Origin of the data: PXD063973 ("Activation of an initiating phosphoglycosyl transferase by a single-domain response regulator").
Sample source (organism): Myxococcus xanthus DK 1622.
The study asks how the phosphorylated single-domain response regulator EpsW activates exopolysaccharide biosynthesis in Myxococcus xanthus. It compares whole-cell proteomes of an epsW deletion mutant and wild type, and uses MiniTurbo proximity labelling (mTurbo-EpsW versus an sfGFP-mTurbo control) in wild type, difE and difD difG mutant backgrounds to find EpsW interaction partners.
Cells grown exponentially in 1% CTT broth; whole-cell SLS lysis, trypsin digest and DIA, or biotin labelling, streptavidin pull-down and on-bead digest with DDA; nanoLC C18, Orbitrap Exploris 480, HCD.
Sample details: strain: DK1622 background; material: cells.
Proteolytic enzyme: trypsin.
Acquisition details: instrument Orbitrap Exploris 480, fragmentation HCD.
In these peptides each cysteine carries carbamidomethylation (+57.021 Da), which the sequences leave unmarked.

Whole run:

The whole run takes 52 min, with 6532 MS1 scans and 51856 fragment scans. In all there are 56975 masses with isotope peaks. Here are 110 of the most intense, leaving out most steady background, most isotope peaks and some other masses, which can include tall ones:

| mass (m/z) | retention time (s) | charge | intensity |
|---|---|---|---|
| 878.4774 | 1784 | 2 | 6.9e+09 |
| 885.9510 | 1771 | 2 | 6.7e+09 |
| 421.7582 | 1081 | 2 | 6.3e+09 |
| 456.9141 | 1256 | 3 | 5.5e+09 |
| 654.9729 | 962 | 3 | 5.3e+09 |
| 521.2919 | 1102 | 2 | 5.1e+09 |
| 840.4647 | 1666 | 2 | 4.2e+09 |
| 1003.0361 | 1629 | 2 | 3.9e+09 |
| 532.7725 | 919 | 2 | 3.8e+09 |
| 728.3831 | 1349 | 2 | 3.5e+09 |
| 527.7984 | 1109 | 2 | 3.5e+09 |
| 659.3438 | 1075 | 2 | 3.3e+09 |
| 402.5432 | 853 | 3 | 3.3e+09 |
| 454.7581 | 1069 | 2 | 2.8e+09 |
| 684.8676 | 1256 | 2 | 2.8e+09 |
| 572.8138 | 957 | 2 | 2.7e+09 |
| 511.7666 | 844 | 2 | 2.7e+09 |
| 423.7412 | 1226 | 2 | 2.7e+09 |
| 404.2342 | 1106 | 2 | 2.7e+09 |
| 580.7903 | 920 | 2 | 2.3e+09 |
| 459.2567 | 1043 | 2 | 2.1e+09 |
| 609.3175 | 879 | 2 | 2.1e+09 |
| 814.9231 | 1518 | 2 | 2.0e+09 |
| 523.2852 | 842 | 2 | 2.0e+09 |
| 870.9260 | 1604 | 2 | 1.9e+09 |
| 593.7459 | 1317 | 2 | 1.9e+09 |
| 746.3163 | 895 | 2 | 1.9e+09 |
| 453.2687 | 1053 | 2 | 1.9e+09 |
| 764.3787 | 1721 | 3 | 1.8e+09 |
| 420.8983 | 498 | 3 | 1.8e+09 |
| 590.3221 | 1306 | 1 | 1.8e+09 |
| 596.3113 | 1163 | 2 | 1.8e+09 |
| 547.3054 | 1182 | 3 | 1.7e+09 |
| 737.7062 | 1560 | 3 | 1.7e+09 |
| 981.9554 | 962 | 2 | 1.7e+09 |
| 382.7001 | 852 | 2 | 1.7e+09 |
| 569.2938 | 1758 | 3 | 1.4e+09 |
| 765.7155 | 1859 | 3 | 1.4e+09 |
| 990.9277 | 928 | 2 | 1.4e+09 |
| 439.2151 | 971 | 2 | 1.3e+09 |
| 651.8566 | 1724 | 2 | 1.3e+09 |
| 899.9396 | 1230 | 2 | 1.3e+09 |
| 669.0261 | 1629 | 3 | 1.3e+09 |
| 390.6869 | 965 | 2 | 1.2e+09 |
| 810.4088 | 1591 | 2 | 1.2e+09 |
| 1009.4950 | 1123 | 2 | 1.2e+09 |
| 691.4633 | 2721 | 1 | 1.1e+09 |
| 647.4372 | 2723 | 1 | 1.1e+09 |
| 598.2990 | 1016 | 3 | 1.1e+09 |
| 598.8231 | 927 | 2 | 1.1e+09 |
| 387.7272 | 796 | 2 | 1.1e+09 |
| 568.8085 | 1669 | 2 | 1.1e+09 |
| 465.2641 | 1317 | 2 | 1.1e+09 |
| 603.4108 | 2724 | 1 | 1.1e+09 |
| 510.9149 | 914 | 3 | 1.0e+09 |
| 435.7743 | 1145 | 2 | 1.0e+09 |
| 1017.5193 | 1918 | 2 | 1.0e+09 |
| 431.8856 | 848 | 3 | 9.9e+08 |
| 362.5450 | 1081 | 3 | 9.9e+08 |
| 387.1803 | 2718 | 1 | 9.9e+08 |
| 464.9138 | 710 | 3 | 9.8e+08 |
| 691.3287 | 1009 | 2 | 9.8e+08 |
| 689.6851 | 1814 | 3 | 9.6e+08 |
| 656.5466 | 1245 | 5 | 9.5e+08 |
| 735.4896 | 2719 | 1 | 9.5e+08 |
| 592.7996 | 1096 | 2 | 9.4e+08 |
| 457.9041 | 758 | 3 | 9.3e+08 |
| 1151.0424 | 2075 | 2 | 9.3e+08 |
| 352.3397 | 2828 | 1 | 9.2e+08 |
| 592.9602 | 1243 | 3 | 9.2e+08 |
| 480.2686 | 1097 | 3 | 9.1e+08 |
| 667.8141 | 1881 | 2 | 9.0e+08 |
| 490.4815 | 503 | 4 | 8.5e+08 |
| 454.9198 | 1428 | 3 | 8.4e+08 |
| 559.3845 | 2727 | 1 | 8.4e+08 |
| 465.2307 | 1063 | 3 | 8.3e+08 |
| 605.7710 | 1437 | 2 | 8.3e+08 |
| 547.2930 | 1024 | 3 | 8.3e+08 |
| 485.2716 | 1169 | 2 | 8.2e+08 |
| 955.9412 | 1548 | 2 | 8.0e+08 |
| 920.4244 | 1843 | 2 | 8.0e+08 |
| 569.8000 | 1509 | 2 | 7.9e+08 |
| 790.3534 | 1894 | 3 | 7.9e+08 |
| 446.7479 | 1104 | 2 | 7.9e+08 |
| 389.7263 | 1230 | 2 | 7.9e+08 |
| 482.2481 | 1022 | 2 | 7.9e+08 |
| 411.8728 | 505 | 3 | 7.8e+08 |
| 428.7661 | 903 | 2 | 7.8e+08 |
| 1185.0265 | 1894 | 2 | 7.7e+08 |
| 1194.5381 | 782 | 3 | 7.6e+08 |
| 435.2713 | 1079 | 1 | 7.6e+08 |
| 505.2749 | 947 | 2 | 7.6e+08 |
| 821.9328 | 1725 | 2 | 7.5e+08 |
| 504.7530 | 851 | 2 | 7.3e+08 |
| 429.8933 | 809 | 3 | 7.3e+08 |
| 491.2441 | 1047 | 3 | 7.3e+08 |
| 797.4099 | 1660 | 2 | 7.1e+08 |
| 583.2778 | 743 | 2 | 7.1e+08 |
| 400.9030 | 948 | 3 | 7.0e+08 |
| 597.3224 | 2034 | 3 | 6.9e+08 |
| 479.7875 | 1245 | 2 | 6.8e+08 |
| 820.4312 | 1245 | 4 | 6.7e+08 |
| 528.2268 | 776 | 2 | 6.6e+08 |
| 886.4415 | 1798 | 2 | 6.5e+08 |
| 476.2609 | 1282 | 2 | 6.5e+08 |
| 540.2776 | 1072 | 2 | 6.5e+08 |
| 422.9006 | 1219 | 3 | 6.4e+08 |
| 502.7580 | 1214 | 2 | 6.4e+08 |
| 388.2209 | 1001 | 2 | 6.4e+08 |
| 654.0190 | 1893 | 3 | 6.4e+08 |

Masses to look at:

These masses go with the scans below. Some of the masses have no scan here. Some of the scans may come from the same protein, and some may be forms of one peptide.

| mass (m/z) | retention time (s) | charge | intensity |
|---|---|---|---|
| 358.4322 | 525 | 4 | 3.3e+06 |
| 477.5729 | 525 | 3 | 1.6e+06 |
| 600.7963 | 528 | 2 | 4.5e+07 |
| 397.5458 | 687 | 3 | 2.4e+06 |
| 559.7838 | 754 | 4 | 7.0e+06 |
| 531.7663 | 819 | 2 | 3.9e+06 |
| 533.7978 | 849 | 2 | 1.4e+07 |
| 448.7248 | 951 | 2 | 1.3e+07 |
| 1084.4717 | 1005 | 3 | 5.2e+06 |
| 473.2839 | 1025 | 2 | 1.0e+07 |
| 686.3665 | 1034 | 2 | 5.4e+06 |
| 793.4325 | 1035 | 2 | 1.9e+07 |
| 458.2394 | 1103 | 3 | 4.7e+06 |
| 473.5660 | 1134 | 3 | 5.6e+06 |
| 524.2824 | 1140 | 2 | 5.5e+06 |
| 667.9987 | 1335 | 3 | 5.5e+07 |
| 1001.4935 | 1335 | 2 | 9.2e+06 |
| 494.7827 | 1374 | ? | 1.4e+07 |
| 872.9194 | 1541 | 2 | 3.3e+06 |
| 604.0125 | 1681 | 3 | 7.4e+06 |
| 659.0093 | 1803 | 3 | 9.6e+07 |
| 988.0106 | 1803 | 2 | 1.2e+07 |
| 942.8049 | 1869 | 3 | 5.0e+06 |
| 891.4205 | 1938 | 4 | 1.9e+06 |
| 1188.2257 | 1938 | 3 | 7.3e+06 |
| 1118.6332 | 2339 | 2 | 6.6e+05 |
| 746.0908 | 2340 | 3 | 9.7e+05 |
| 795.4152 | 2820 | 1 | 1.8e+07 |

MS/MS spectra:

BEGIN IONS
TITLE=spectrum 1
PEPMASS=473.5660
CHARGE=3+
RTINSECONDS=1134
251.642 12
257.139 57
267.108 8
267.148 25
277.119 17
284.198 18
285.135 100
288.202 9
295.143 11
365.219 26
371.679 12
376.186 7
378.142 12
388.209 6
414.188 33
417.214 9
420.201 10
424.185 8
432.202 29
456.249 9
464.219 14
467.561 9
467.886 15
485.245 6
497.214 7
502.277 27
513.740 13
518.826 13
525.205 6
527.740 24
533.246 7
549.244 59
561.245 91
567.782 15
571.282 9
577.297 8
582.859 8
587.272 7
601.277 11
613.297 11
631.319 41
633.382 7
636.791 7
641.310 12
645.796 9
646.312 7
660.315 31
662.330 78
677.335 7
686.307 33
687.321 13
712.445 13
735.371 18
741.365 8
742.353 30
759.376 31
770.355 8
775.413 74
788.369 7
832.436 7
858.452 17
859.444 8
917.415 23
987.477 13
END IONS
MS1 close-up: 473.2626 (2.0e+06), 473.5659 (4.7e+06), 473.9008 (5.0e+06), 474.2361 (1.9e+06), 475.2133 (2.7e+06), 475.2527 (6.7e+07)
Matched peaks: 365.219 y3; 502.277 y4; 251.642 y4^2+; 631.319 y5; 759.376 y6; 858.452 y7; 987.477 y8; 567.782 y9^2+; 641.310 y10^2+; 285.135 b2; 432.202 b3; 561.245 b4; 660.315 b5; 788.369 b6; 917.415 b7; 527.740 b8^2+; 601.277 b9^2+; 636.791 b10^2+; 485.245 y4-NH3; 741.365 y6-H2O; 742.353 y6-NH3; 371.679 y6-NH3^2+; 414.188 b3-H2O; 770.355 b6-H2O; 257.139 a2; 533.246 a4; 467.561 parent-H2O^3+; 467.886 parent-NH3^3+; 267.108 internal-EH; 267.148 internal-FF-CO; 277.119 internal-FE; 295.143 internal-FF; 376.186 internal-FEV; 424.185 internal-FFE
Best hit: HFFEVQEHFAK [99%]

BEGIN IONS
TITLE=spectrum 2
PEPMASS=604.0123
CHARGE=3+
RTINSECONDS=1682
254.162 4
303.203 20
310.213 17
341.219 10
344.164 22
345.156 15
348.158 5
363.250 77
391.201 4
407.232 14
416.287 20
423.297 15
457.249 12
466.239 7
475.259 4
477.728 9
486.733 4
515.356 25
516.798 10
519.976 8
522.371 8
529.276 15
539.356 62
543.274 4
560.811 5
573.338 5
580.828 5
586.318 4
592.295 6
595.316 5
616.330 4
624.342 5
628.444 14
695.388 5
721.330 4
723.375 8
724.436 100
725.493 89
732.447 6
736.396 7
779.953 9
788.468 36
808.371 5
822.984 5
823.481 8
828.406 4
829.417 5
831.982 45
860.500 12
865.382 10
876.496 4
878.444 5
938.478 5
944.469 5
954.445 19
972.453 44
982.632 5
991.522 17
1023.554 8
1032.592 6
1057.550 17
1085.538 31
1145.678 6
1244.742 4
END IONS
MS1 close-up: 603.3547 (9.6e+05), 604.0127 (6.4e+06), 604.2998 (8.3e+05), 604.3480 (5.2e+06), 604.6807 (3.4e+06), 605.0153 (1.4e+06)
Matched peaks: 303.203 y3; 416.287 y4; 515.356 y5; 628.444 y6; 725.493 y7; 363.250 y7^2+; 982.632 y10; 724.436 y14^2+; 788.468 y15^2+; 831.982 y16^2+; 828.406 b7; 972.453 b9; 486.733 b9^2+; 1085.538 b10; 543.274 b10^2+; 779.953 y15-NH3^2+; 822.984 y16-H2O^2+; 345.156 b3-H2O; 954.445 b9-H2O; 477.728 b9-H2O^2+; 1057.550 a10; 254.162 internal-PR; 310.213 internal-PIV; 423.297 internal-LPIV; 466.239 internal-PRPD; 823.481 y16-H2O^2+ iso1
Best hit: FSQPRPDGSLPIVLVGK [99%]

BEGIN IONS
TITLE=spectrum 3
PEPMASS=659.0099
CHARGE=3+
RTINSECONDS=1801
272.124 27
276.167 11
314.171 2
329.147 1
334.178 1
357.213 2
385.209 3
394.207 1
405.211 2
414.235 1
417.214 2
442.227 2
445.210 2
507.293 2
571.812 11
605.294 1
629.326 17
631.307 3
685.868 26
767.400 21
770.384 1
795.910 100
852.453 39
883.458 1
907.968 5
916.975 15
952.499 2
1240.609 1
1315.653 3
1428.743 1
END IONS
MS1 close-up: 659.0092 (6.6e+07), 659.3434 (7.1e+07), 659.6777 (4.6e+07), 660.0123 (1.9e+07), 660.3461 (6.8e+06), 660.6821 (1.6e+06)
Matched peaks: 276.167 y2; 405.211 y3; 631.307 y5; 394.207 y6^2+; 507.293 y8^2+; 571.812 y9^2+; 629.326 y10^2+; 685.868 y11^2+; 767.400 y12^2+; 795.910 y13^2+; 852.453 y14^2+; 916.975 y15^2+; 952.499 y16^2+; 272.124 b3; 385.209 b4; 442.227 b5; 605.294 b6; 770.384 y6-NH3; 883.458 y7-NH3; 1240.609 y10-NH3; 907.968 y15-H2O^2+; 357.213 a4; 414.235 a5; 314.171 internal-AEL; 334.178 internal-LGY
Best hit: AAELGYIDEIIRPEETR [99%]

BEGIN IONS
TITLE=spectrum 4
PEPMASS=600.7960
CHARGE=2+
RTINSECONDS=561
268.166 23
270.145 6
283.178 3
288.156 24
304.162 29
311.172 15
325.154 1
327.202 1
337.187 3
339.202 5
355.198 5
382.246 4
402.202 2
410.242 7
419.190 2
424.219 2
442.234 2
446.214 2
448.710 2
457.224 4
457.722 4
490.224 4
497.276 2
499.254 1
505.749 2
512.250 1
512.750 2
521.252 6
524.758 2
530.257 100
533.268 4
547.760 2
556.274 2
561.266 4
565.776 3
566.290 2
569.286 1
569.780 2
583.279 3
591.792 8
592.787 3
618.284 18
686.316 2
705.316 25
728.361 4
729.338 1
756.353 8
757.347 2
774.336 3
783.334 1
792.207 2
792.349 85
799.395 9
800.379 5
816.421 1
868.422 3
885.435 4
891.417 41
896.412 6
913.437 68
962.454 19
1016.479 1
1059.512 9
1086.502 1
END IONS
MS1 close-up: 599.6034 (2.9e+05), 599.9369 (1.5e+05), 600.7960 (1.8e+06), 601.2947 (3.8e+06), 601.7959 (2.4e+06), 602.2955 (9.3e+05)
Matched peaks: none
Best hit: no confident match

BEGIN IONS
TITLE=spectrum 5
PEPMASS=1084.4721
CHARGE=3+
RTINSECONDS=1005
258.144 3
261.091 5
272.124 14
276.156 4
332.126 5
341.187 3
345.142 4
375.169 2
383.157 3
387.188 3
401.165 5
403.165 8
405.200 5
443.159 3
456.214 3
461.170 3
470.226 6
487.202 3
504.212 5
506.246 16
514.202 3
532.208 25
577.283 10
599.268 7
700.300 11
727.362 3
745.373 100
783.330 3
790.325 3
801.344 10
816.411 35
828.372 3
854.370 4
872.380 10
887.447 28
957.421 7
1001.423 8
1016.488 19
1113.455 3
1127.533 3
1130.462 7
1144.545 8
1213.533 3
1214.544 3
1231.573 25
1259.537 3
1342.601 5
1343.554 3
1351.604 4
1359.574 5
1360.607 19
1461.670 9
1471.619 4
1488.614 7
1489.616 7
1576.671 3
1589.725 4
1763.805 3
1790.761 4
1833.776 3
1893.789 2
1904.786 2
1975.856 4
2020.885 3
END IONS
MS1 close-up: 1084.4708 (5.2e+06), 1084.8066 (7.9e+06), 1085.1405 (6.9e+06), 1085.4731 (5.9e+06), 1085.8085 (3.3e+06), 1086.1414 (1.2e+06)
Matched peaks: 276.156 y2; 405.200 y3; 506.246 y4; 577.283 y5; 745.373 y7; 816.411 y8; 887.447 y9; 1016.488 y10; 1144.545 y11; 1231.573 y12; 1461.670 y14; 1589.725 y16; 1763.805 y18; 2020.885 y21; 272.124 b3; 403.165 b4; 532.208 b5; 700.300 b7; 801.344 b8; 872.380 b9; 1001.423 b10; 1130.462 b11; 1359.574 b14; 1488.614 b15; 258.144 y2-H2O; 387.188 y3-H2O; 727.362 y7-H2O; 1127.533 y11-NH3; 1214.544 y12-NH3; 1342.601 y13-H2O; 1351.604 y28-H2O^2+; 514.202 b5-H2O; 783.330 b8-H2O; 854.370 b9-H2O; 375.169 a4; 504.212 a5; 261.091 internal-EM; 332.126 internal-AEM; 345.142 internal-ESQ; 461.170 internal-AEME; 470.226 internal-PATAE; 599.268 internal-PATAEE; 1489.616 b15 iso1
Best hit: AAEMEPATAEETGAESSGATESQEAAPAATEEK [99%]

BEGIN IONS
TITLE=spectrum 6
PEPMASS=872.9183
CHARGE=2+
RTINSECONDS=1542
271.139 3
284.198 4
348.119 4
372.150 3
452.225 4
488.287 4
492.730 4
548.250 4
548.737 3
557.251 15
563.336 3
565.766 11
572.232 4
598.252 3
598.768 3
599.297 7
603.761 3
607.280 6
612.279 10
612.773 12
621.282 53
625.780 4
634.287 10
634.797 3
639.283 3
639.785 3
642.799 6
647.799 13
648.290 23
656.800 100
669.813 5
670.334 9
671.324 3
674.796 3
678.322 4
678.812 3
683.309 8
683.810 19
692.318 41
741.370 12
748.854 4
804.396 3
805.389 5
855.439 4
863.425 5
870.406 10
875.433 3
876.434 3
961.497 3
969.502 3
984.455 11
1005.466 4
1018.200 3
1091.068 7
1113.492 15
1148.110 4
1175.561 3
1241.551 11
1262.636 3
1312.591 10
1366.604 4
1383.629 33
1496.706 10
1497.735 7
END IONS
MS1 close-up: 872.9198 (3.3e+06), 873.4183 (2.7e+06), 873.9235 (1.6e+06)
Matched peaks: 875.433 y8; 452.225 b5; 599.297 b6; 670.334 b7; 741.370 b8; 870.406 b9; 984.455 b10; 492.730 b10^2+; 1113.492 b11; 557.251 b11^2+; 1241.551 b12; 621.282 b12^2+; 1312.591 b13; 656.800 b13^2+; 1383.629 b14; 692.318 b14^2+; 1496.706 b15; 748.854 b15^2+; 548.250 b11-H2O^2+; 548.737 b11-NH3^2+; 612.279 b12-H2O^2+; 612.773 b12-NH3^2+; 647.799 b13-H2O^2+; 648.290 b13-NH3^2+; 1366.604 b14-NH3; 683.309 b14-H2O^2+; 683.810 b14-NH3^2+; 271.139 internal-QAA; 284.198 internal-AIV; 372.150 internal-NEQ; 876.434 y8 iso1
Best hit: SGVAHFAAENEQAAIVM [99%]

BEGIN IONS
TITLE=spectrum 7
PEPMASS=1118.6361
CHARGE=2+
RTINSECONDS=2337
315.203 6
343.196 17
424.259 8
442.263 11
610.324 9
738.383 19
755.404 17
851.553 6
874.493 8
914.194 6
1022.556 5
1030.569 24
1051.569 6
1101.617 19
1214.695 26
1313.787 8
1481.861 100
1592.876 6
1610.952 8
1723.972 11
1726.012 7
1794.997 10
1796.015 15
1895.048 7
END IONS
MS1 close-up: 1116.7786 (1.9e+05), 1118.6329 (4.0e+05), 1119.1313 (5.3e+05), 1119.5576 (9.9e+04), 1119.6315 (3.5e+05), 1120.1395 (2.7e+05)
Matched peaks: 874.493 y8; 1030.569 y10; 1101.617 y11; 1214.695 y12; 1313.787 y13; 1481.861 y15; 1723.972 y17; 1794.997 y18; 343.196 b4; 442.263 b5; 755.404 b8; 1022.556 b11; 1592.876 y16-NH3; 424.259 b5-H2O; 610.324 b7-NH3; 738.383 b8-NH3; 315.203 a4; 1796.015 y18 iso1
Best hit: SVGVVANQPAVLAGVLDIDASIK [90%]

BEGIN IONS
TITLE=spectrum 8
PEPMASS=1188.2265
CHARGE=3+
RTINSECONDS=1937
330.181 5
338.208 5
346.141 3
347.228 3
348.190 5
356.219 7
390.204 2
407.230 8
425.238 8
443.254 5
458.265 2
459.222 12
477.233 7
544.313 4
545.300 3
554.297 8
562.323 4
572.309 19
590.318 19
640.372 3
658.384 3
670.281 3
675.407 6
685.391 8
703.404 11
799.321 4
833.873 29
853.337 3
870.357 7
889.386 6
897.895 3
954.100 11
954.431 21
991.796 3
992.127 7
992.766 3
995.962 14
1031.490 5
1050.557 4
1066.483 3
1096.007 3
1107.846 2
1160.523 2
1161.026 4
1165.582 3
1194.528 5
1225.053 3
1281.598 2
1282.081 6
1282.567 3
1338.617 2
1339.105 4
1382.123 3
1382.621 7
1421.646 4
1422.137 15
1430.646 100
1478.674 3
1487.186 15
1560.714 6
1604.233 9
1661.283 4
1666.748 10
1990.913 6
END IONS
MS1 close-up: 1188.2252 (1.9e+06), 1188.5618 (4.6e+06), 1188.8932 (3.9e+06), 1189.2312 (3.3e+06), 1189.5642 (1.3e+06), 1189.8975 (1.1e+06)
Matched peaks: 347.228 y3; 1050.557 y9; 1165.582 y10; 1666.748 y14; 833.873 y14^2+; 897.895 y15^2+; 1990.913 y17; 995.962 y17^2+; 1031.490 y18^2+; 1096.007 y19^2+; 1160.523 y20^2+; 1281.598 y22^2+; 1338.617 y23^2+; 1382.123 y24^2+; 1430.646 y25^2+; 1487.186 y26^2+; 1560.714 y27^2+; 1604.233 y28^2+; 356.219 b3; 443.254 b4; 590.318 b5; 703.404 b6; 458.265 y4-H2O; 889.386 y15-NH3^2+; 1421.646 y25-H2O^2+; 1422.137 y25-NH3^2+; 1478.674 y26-NH3^2+; 338.208 b3-H2O; 425.238 b4-H2O; 572.309 b5-H2O; 685.391 b6-H2O; 562.323 a5; 675.407 a6; 330.181 internal-LSF-H2O; 348.190 internal-LSF; 670.281 internal-PSNNQE; 1161.026 y20^2+ iso1; 1382.621 y24^2+ iso1
Best hit: ELLSFLPSNNQEEAPVQPCEDDAFRAEESLK [99%]

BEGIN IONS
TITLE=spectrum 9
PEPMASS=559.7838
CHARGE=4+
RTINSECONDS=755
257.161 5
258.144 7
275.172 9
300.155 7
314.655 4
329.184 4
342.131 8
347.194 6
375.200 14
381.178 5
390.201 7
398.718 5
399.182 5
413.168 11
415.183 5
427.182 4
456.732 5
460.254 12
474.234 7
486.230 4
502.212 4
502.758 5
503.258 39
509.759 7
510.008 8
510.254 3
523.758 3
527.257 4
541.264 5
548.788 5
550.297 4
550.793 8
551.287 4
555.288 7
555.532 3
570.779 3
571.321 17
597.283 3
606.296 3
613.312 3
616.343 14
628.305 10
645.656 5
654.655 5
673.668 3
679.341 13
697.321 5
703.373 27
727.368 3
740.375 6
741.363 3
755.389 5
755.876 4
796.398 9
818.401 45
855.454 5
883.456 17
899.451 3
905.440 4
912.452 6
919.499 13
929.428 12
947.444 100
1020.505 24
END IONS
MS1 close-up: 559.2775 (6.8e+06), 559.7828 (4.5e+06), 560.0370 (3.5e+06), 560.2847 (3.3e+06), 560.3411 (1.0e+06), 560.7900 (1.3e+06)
Matched peaks: 275.172 y2; 390.201 y3; 527.257 y4; 628.305 y5; 314.655 y5^2+; 727.368 y6; 912.452 y9; 456.732 y9^2+; 548.788 y11^2+; 613.312 y12^2+; 899.451 y17^2+; 645.656 y18^3+; 679.341 y19^3+; 509.759 y19^4+; 697.321 b6; 796.398 b7; 570.779 b10^2+; 606.296 b11^2+; 755.389 b15^2+; 855.454 b17^2+; 654.655 b19^3+; 257.161 y2-H2O; 258.144 y2-NH3; 597.283 b11-H2O^2+; 555.288 parent-H2O^4+; 555.532 parent-NH3^4+; 329.184 internal-KEA; 510.008 y19^4+ iso1; 510.254 y19^4+ iso2
Best hit: TVTHEEVSKEALGGAVTHN(deam)QK [99%]

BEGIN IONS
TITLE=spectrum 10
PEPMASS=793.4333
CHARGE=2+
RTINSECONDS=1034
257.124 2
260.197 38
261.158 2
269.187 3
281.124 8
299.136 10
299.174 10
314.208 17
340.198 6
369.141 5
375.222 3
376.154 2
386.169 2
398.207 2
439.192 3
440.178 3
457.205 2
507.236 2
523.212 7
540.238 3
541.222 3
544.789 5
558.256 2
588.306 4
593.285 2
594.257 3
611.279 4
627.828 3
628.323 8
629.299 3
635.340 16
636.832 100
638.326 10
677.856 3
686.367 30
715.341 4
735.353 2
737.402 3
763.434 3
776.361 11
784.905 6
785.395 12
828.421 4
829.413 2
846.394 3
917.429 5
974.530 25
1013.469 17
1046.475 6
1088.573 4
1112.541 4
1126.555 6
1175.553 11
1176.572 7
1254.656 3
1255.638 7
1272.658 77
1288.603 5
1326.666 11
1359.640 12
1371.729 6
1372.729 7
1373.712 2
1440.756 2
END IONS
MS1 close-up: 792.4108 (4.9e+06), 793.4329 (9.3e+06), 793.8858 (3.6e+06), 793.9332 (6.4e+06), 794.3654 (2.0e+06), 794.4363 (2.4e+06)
Matched peaks: 260.197 y2; 375.222 y3; 635.340 y5; 763.434 y6; 974.530 y8; 1088.573 y9; 544.789 y9^2+; 588.306 y10^2+; 1272.658 y11; 636.832 y11^2+; 1371.729 y12; 686.367 y12^2+; 314.208 b3; 1326.666 b12; 1254.656 y11-H2O; 1255.638 y11-NH3; 627.828 y11-H2O^2+; 628.323 y11-NH3^2+; 677.856 y12-NH3^2+; 281.124 internal-PSN-H2O; 299.136 internal-PSN; 340.198 internal-PNK; 638.326 internal-PSNPNK; 715.341 internal-PNKPYD; 1372.729 y12 iso1
Best hit: TIVPSNPNKPYDIK [99%]
Probably co-isolated: VQALEEANNDLENK, 2+, precursor 793.89. Ions: 299.174 b3; 846.394 y7; 917.429 y8; 1046.475 y9; 1288.603 y11; 1359.640 y12

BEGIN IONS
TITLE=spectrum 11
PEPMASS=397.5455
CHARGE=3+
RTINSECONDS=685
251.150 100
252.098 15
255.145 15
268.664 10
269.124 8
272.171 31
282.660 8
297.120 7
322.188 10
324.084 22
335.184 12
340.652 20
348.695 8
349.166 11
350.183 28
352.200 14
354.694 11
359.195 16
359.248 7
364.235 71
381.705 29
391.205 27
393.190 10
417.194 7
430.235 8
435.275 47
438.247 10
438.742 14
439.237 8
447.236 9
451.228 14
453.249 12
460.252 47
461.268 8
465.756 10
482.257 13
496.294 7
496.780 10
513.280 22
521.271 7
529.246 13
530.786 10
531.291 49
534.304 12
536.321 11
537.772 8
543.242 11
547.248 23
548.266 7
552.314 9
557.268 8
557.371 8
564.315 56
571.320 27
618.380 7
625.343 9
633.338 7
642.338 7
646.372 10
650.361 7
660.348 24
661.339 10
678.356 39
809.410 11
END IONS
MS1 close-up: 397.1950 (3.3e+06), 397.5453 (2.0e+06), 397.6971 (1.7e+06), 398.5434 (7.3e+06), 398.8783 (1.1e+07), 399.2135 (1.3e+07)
Matched peaks: 272.171 y2; 460.252 y4; 531.291 y5; 547.248 b5; 660.348 b6; 255.145 y2-NH3; 513.280 y5-H2O; 529.246 b5-H2O; 642.338 b6-H2O; 451.228 b9-H2O^2+
Best hit: KMAESLATSPR [90%]

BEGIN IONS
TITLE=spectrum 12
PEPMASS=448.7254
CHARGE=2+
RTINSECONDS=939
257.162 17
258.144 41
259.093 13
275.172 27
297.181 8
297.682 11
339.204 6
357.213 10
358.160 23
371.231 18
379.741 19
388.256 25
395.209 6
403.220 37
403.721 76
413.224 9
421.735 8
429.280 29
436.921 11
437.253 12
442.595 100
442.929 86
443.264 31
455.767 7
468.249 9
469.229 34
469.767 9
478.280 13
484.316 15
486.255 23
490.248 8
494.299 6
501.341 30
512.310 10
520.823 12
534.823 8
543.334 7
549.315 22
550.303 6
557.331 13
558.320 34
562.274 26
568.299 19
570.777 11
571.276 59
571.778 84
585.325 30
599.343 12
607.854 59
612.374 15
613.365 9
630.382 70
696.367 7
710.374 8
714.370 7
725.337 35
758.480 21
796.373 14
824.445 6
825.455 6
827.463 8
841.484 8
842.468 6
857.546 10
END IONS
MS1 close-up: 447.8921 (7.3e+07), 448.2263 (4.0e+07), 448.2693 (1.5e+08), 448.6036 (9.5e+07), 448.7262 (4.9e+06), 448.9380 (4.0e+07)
Matched peaks: none
Best hit: no confident match
Some peaks fit a peptide that may have been co-isolated: KVEEVKELLQK, 3+, precursor 448.27. Ions: 275.172 y2; 357.213 b3; 388.256 y3; 486.255 b4; 501.341 y4; 585.325 b5; 630.382 y5; 758.480 y6; 842.468 b7; 857.546 y7

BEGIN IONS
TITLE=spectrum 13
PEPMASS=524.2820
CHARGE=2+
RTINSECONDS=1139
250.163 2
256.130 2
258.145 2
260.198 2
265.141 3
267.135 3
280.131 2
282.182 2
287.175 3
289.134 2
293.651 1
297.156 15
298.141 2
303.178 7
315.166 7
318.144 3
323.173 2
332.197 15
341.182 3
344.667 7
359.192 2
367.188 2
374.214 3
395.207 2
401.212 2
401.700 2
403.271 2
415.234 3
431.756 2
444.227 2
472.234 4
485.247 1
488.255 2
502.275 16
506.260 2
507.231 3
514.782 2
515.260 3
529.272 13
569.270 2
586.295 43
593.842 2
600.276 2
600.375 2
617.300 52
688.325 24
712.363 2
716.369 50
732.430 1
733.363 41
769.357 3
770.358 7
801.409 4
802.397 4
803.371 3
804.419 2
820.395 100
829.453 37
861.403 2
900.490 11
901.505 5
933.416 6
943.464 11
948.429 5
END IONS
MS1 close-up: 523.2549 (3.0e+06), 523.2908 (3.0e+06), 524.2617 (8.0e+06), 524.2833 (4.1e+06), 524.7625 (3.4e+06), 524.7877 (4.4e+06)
Matched peaks: 374.214 y3; 502.275 y4; 617.300 y5; 716.369 y6; 829.453 y7; 415.234 y7^2+; 900.490 y8; 332.197 b3; 485.247 y4-NH3; 600.276 y5-NH3
Best hit: FALVDQQAR [99%]
Probably co-isolated: NLSFGPEGAR, 2+, precursor 524.26. Ions: 303.178 y3; 315.166 b3; 529.272 y5; 586.295 y6; 733.363 y7; 820.395 y8

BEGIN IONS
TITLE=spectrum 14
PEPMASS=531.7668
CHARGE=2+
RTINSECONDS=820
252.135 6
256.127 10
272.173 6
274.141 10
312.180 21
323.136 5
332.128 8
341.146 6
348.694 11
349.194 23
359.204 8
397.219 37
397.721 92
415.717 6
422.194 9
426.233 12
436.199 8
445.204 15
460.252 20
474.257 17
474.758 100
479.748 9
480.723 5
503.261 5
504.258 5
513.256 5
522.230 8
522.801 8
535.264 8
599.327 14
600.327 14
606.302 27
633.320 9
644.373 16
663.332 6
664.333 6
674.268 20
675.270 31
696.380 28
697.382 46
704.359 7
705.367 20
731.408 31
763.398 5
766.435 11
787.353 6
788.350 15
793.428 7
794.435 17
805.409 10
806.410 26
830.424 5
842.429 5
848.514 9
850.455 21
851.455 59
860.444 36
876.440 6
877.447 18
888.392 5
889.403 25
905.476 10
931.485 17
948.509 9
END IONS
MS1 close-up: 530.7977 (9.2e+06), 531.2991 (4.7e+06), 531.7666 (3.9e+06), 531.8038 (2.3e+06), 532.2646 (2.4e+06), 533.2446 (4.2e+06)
Matched peaks: 272.173 y2; 359.204 y3; 460.252 y4; 644.373 y6; 731.408 y7; 860.444 y8; 931.485 y9; 332.128 b3
Best hit: MAESLATSPR [90%]
Probably co-isolated: LPGPPPQAQR, 2+, precursor 530.80. Ions: 599.327 y5; 696.380 y6; 793.428 y7; 850.455 y8

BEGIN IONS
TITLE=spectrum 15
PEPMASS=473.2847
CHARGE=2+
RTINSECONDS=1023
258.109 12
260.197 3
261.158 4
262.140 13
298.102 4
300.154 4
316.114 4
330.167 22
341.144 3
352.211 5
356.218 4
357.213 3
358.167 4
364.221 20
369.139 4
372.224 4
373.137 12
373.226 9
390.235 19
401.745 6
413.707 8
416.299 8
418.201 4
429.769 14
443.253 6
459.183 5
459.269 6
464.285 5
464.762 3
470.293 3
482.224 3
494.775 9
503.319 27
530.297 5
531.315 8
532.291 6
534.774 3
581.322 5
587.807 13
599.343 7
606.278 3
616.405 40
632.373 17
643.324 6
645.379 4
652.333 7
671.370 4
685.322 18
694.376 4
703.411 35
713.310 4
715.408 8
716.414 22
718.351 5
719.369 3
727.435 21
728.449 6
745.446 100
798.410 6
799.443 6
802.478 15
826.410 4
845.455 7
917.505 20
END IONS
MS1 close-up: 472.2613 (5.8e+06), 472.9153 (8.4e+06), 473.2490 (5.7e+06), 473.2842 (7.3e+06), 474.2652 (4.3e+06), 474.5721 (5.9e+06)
Matched peaks: 262.140 y2; 390.235 y3; 503.319 y4; 616.405 y5; 745.446 y6; 373.226 y6^2+; 429.769 y7^2+; 330.167 b3; 443.253 b4; 372.224 y3-H2O; 727.435 y6-H2O; 364.221 y6-H2O^2+; 464.285 parent-H2O^2+; 356.218 internal-LEL; 357.213 internal-LKD
Best hit: SLELLKDK [99%]
Probably co-isolated: LEDAADVATDKLR, 3+, precursor 472.92. Ions: 416.299 y3; 632.373 y5; 703.411 y6; 802.478 y7; 917.505 y8

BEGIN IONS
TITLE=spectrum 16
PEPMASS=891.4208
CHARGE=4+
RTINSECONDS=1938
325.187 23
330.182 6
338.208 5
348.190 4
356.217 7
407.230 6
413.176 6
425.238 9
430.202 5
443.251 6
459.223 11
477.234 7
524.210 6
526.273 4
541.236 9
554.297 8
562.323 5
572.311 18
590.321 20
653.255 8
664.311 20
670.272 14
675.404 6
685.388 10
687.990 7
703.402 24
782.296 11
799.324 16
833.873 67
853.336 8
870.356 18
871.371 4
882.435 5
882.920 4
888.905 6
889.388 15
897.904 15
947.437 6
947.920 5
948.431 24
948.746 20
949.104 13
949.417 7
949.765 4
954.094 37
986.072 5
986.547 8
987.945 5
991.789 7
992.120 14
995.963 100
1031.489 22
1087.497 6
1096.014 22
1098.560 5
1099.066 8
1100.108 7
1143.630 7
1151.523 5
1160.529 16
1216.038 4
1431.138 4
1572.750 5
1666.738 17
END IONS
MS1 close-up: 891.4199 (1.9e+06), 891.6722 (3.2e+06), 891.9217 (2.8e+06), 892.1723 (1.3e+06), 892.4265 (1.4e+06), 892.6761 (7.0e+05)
Same neutral mass as scan 8, in a different charge state and at about the same time. Recurring here: scan 8's b5, b6, y14, y14^2+, y15^2+, y17^2+, y18^2+ and y20^2+.
Matched peaks: 1666.738 y14; 833.873 y14^2+; 897.904 y15^2+; 947.437 y16^2+; 995.963 y17^2+; 664.311 y17^3+; 1031.489 y18^2+; 687.990 y18^3+; 1160.529 y20^2+; 954.094 y25^3+; 991.789 y26^3+; 356.217 b3; 443.251 b4; 590.321 b5; 703.402 b6; 1572.750 b14; 888.905 y15-H2O^2+; 889.388 y15-NH3^2+; 1087.497 y19-NH3^2+; 1151.523 y20-H2O^2+; 1216.038 y21-NH3^2+; 338.208 b3-H2O; 425.238 b4-H2O; 572.311 b5-H2O; 685.388 b6-H2O; 562.323 a5; 675.404 a6; 325.187 internal-PVQ; 330.182 internal-LSF-H2O; 348.190 internal-LSF; 413.176 internal-PSNN; 541.236 internal-PSNNQ; 992.120 y26^3+ iso1
Best hit: ELLSFLPSNNQEEAPVQPCEDDAFRAEESLK [90%]

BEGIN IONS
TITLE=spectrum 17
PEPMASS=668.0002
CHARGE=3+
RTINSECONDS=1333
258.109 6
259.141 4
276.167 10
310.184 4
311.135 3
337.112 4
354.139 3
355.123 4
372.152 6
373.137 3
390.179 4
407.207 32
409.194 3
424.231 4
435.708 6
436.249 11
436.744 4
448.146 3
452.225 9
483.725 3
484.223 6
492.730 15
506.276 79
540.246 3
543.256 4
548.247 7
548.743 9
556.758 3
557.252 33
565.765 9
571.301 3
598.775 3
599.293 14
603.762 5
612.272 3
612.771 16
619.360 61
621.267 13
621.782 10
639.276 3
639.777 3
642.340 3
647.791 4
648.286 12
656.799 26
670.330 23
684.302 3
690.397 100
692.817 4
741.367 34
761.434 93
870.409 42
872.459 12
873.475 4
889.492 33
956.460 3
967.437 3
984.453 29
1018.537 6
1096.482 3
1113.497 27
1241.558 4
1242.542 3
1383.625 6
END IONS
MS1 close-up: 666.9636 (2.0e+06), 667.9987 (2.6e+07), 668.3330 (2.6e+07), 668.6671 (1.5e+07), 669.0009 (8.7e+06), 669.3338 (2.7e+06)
Relative to scan 6, this peptide measures about 257.16 Da heavier. Shared peaks include that scan's b9, b10, b10^2+, b11, b11^2+, b12, b13^2+ and b14.
Matched peaks: 276.167 y2; 407.207 y3; 506.276 y4; 619.360 y5; 310.184 y5^2+; 690.397 y6; 761.434 y7; 889.492 y8; 1018.537 y9; 452.225 b5; 599.293 b6; 670.330 b7; 741.367 b8; 870.409 b9; 435.708 b9^2+; 984.453 b10; 492.730 b10^2+; 1113.497 b11; 557.252 b11^2+; 1241.558 b12; 656.799 b13^2+; 1383.625 b14; 259.141 y2-NH3; 390.179 y3-NH3; 872.459 y8-NH3; 436.249 y8-H2O^2+; 483.725 b10-H2O^2+; 548.247 b11-H2O^2+; 548.743 b11-NH3^2+; 612.272 b12-H2O^2+; 612.771 b12-NH3^2+; 647.791 b13-H2O^2+; 648.286 b13-NH3^2+; 424.231 a5; 571.301 a6; 642.340 a7; 956.460 a10; 258.109 internal-EQ; 354.139 internal-NEQ-H2O; 355.123 internal-ENE-H2O; 372.152 internal-NEQ; 373.137 internal-ENE
Best hit: SGVAHFAAENEQAAIVMTR [99%]

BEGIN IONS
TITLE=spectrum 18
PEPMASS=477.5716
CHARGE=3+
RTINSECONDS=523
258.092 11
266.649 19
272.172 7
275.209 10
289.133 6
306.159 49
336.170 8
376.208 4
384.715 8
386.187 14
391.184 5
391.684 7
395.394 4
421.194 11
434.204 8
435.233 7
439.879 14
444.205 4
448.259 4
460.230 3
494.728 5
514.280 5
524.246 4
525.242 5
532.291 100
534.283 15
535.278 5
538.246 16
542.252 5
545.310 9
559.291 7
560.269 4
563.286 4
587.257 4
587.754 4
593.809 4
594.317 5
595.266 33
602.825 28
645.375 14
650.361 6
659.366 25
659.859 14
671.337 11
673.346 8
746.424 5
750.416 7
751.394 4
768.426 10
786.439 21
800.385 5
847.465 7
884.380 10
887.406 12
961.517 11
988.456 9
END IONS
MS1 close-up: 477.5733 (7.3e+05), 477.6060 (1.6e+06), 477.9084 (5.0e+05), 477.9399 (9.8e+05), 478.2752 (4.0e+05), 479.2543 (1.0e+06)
Matched peaks: 306.159 y2; 421.194 y3; 671.337 y5; 336.170 y5^2+; 800.385 y6; 887.406 y7; 444.205 y7^2+; 988.456 y8; 494.728 y8^2+; 538.246 y9^2+; 595.266 y10^2+; 439.879 y11^3+; 563.286 b10^2+; 289.133 y2-NH3; 391.684 y6-H2O^2+
Best hit: LKNSTSEHIDMR [99%]
Probably co-isolated: IIDKNTTIPCKK, 3+, precursor 477.61. Ions: 275.209 y2; 532.291 y4; 645.375 y5; 746.424 y6; 786.439 b7; 961.517 y8

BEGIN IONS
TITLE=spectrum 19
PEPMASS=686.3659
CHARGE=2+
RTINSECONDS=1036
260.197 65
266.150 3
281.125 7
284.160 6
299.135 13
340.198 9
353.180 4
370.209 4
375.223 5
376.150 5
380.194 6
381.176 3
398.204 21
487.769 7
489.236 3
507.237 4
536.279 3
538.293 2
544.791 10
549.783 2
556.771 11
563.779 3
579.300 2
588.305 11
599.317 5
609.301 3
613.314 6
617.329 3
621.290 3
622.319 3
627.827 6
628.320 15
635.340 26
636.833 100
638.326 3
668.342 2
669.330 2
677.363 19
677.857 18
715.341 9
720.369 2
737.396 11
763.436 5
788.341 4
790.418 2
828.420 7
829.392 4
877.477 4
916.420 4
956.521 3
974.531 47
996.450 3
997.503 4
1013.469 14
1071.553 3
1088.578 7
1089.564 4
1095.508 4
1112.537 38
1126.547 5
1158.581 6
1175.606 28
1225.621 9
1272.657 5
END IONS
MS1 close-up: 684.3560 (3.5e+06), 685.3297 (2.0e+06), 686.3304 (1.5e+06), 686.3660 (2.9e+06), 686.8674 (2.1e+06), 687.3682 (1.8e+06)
Against scan 10, this peptide measures about 214.13 Da lighter. The two peak together, so the shorter may have broken off the longer in the ion source. Shared peaks include scan 10's y5, y6, y8, y9, y9^2+, y10^2+, y11 and y11^2+. Moved by the same mass: scan 10's b12 to 1112.537 (b10 here).
Matched peaks: 260.197 y2; 375.223 y3; 538.293 y4; 635.340 y5; 763.436 y6; 877.477 y7; 974.531 y8; 487.769 y8^2+; 1088.578 y9; 544.791 y9^2+; 1175.606 y10; 588.305 y10^2+; 1272.657 y11; 636.833 y11^2+; 284.160 b3; 398.204 b4; 609.301 b6; 737.396 b7; 997.503 b9; 1112.537 b10; 556.771 b10^2+; 1225.621 b11; 613.314 b11^2+; 617.329 y5-H2O; 956.521 y8-H2O; 1071.553 y9-NH3; 536.279 y9-NH3^2+; 1158.581 y10-NH3; 579.300 y10-H2O^2+; 627.827 y11-H2O^2+; 628.320 y11-NH3^2+; 266.150 b3-H2O; 380.194 b4-H2O; 381.176 b4-NH3; 720.369 b7-NH3; 1095.508 b10-NH3; 370.209 a4; 677.363 parent-H2O^2+; 677.857 parent-NH3^2+; 281.125 internal-PSN-H2O; 299.135 internal-PSN; 340.198 internal-PNK; 376.150 internal-PYD; 489.236 internal-PYDI; 638.326 internal-PSNPNK; 715.341 internal-PNKPYD
Best hit: VPSNPNKPYDIK [99%]

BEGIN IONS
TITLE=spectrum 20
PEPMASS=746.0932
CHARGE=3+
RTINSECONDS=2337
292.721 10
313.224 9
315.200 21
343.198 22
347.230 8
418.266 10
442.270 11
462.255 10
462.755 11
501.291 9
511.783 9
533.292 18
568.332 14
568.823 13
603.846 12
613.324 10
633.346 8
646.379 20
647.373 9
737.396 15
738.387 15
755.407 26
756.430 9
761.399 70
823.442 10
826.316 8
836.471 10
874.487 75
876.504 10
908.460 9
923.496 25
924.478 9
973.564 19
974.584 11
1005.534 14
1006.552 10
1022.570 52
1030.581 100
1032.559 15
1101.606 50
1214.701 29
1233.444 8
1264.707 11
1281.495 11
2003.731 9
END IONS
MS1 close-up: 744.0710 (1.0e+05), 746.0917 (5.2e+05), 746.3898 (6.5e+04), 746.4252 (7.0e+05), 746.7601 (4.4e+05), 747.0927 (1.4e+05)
The same neutral mass as scan 7, at another charge and at about the same time. The peaks in common include scan 7's b4, b5, b8, b11, y8, y10, y11 and y12.
Matched peaks: 347.230 y3; 418.266 y4; 533.292 y5; 646.379 y6; 761.399 y7; 874.487 y8; 973.564 y9; 1030.581 y10; 1101.606 y11; 1214.701 y12; 343.198 b4; 442.270 b5; 755.407 b8; 923.496 b10; 1022.570 b11; 737.396 b8-H2O; 738.387 b8-NH3; 1005.534 b11-NH3
Best hit: SVGVVANQPAVLAGVLDIDASIK [99%]

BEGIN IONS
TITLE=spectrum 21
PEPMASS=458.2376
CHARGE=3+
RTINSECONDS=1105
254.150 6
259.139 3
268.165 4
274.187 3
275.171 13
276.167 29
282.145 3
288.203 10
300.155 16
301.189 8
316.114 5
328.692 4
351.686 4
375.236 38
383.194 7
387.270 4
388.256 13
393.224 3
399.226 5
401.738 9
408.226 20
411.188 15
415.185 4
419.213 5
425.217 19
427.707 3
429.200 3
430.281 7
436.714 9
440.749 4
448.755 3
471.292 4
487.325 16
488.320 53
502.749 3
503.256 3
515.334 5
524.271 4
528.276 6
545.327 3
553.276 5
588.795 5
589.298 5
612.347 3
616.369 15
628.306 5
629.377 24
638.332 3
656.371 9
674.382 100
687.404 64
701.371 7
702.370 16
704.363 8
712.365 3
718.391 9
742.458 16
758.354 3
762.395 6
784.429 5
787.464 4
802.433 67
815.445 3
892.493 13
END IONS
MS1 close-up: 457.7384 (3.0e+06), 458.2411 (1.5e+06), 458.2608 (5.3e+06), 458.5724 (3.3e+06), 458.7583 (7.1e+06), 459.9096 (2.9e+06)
Matched peaks: 528.276 y4; 762.395 y6; 502.749 y9^2+; 553.276 y10^2+; 588.795 y11^2+; 425.217 y12^3+; 268.165 b3; 628.306 y12-H2O^2+; 408.226 b5-H2O; 589.298 y11^2+ iso1
Best hit: VPATGANPHSFFK [90%]
Probably co-isolated: LDAEVLGAK, 2+, precursor 458.26. Ions: 275.171 y3; 300.155 b3; 388.256 y4; 429.200 b4; 487.325 y5; 616.369 y6; 687.404 y7; 802.433 y8

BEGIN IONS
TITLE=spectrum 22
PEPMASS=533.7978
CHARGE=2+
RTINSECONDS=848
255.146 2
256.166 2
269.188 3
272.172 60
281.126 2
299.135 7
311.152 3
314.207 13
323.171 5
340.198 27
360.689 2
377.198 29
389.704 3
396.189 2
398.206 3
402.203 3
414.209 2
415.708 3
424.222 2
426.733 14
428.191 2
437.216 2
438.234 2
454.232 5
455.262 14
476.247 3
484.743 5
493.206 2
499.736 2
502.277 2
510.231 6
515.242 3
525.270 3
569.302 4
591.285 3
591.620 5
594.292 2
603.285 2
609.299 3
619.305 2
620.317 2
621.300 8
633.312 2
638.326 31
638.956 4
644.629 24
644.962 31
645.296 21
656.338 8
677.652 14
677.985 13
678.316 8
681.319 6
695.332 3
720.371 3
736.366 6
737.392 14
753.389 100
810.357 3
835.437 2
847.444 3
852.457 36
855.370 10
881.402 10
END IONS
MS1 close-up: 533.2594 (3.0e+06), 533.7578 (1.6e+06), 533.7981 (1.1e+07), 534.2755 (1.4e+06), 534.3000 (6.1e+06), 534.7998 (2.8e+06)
Against scan 10, the neutral mass is about 519.27 Da lighter. The peaks in common include scan 10's b3. Shifted by that mass, divided by the ion's charge: scan 10's y8 to 455.262 (y4 here), y9 to 569.302 (y5 here), y11 to 753.389 (y7 here), y11^2+ to 377.198 (y7^2+ here), y12 to 852.457 (y8 here).
Matched peaks: 455.262 y4; 569.302 y5; 656.338 y6; 753.389 y7; 377.198 y7^2+; 852.457 y8; 426.733 y8^2+; 314.207 b3; 340.198 y3-H2O; 438.234 y4-NH3; 638.326 y6-H2O; 736.366 y7-NH3; 835.437 y8-NH3; 281.126 internal-PSN-H2O; 299.135 internal-PSN; 396.189 internal-PSNP; 398.206 internal-VPSN; 510.231 internal-PSNPN
Best hit: TIVPSNPNKP [99%]

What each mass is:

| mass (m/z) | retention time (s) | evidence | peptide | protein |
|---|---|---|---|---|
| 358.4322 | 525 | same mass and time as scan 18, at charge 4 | LKNSTSEHIDMR | Penicillin-binding protein activator LpoB (Q1D0K1) |
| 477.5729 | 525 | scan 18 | LKNSTSEHIDMR | Penicillin-binding protein activator LpoB (Q1D0K1) |
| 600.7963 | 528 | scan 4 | unknown | - |
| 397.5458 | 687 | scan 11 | KMAESLATSPR | Penicillin-binding protein activator LpoB (Q1D0K1) |
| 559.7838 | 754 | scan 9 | TVTHEEVSKEALGGAVTHN(deam)QK | pccB |
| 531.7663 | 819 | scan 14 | MAESLATSPR | Penicillin-binding protein activator LpoB (Q1D0K1) |
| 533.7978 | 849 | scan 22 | TIVPSNPNKP | pccB |
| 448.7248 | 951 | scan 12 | unknown | - |
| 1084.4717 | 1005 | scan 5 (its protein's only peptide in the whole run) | AAEMEPATAEETGAESSGATESQEAAPAATEEK | Lipoprotein (Q1D2L1) (rests on one peptide) |
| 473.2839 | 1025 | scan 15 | SLELLKDK | pccB |
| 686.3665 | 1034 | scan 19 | VPSNPNKPYDIK | pccB |
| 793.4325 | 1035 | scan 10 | TIVPSNPNKPYDIK | pccB |
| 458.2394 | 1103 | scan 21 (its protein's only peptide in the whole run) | VPATGANPHSFFK | Proton/peptide symporter family protein (Q1D946) (rests on one peptide) |
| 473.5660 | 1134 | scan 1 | HFFEVQEHFAK | pccB |
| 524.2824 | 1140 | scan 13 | FALVDQQAR | Penicillin-binding protein activator LpoB (Q1D0K1) |
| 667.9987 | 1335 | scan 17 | SGVAHFAAENEQAAIVMTR | pccB |
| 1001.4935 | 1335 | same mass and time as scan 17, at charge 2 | SGVAHFAAENEQAAIVMTR | pccB |
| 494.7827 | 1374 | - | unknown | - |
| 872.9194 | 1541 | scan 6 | SGVAHFAAENEQAAIVM | pccB |
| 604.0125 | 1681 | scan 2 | FSQPRPDGSLPIVLVGK | Penicillin-binding protein activator LpoB (Q1D0K1) |
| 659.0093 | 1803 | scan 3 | AAELGYIDEIIRPEETR | pccB |
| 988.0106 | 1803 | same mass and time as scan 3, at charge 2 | AAELGYIDEIIRPEETR | pccB |
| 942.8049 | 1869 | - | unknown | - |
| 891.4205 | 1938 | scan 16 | ELLSFLPSNNQEEAPVQPCEDDAFRAEESLK | pccB |
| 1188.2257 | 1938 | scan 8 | ELLSFLPSNNQEEAPVQPCEDDAFRAEESLK | pccB |
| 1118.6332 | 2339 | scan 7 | SVGVVANQPAVLAGVLDIDASIK | pccB |
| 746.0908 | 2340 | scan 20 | SVGVVANQPAVLAGVLDIDASIK | pccB |
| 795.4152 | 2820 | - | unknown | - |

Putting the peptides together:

- Scans 1, 3, 6, 7, 8, 9, 10, 15, 16, 17, 19, 20 and 22: 11 peptides of Propionyl-CoA carboxylase beta chain (pccB, Q1DDA0). These scans cover residues 206-290, 301-311, 324-346, 477-493 and 499-506 of its 520 residues.
- Scans 2, 11, 13, 14 and 18: 5 peptides of Penicillin-binding protein activator LpoB (MXAN_5684, Q1D0K1). These scans cover residues 54-93 and 109-117 of its 202 residues.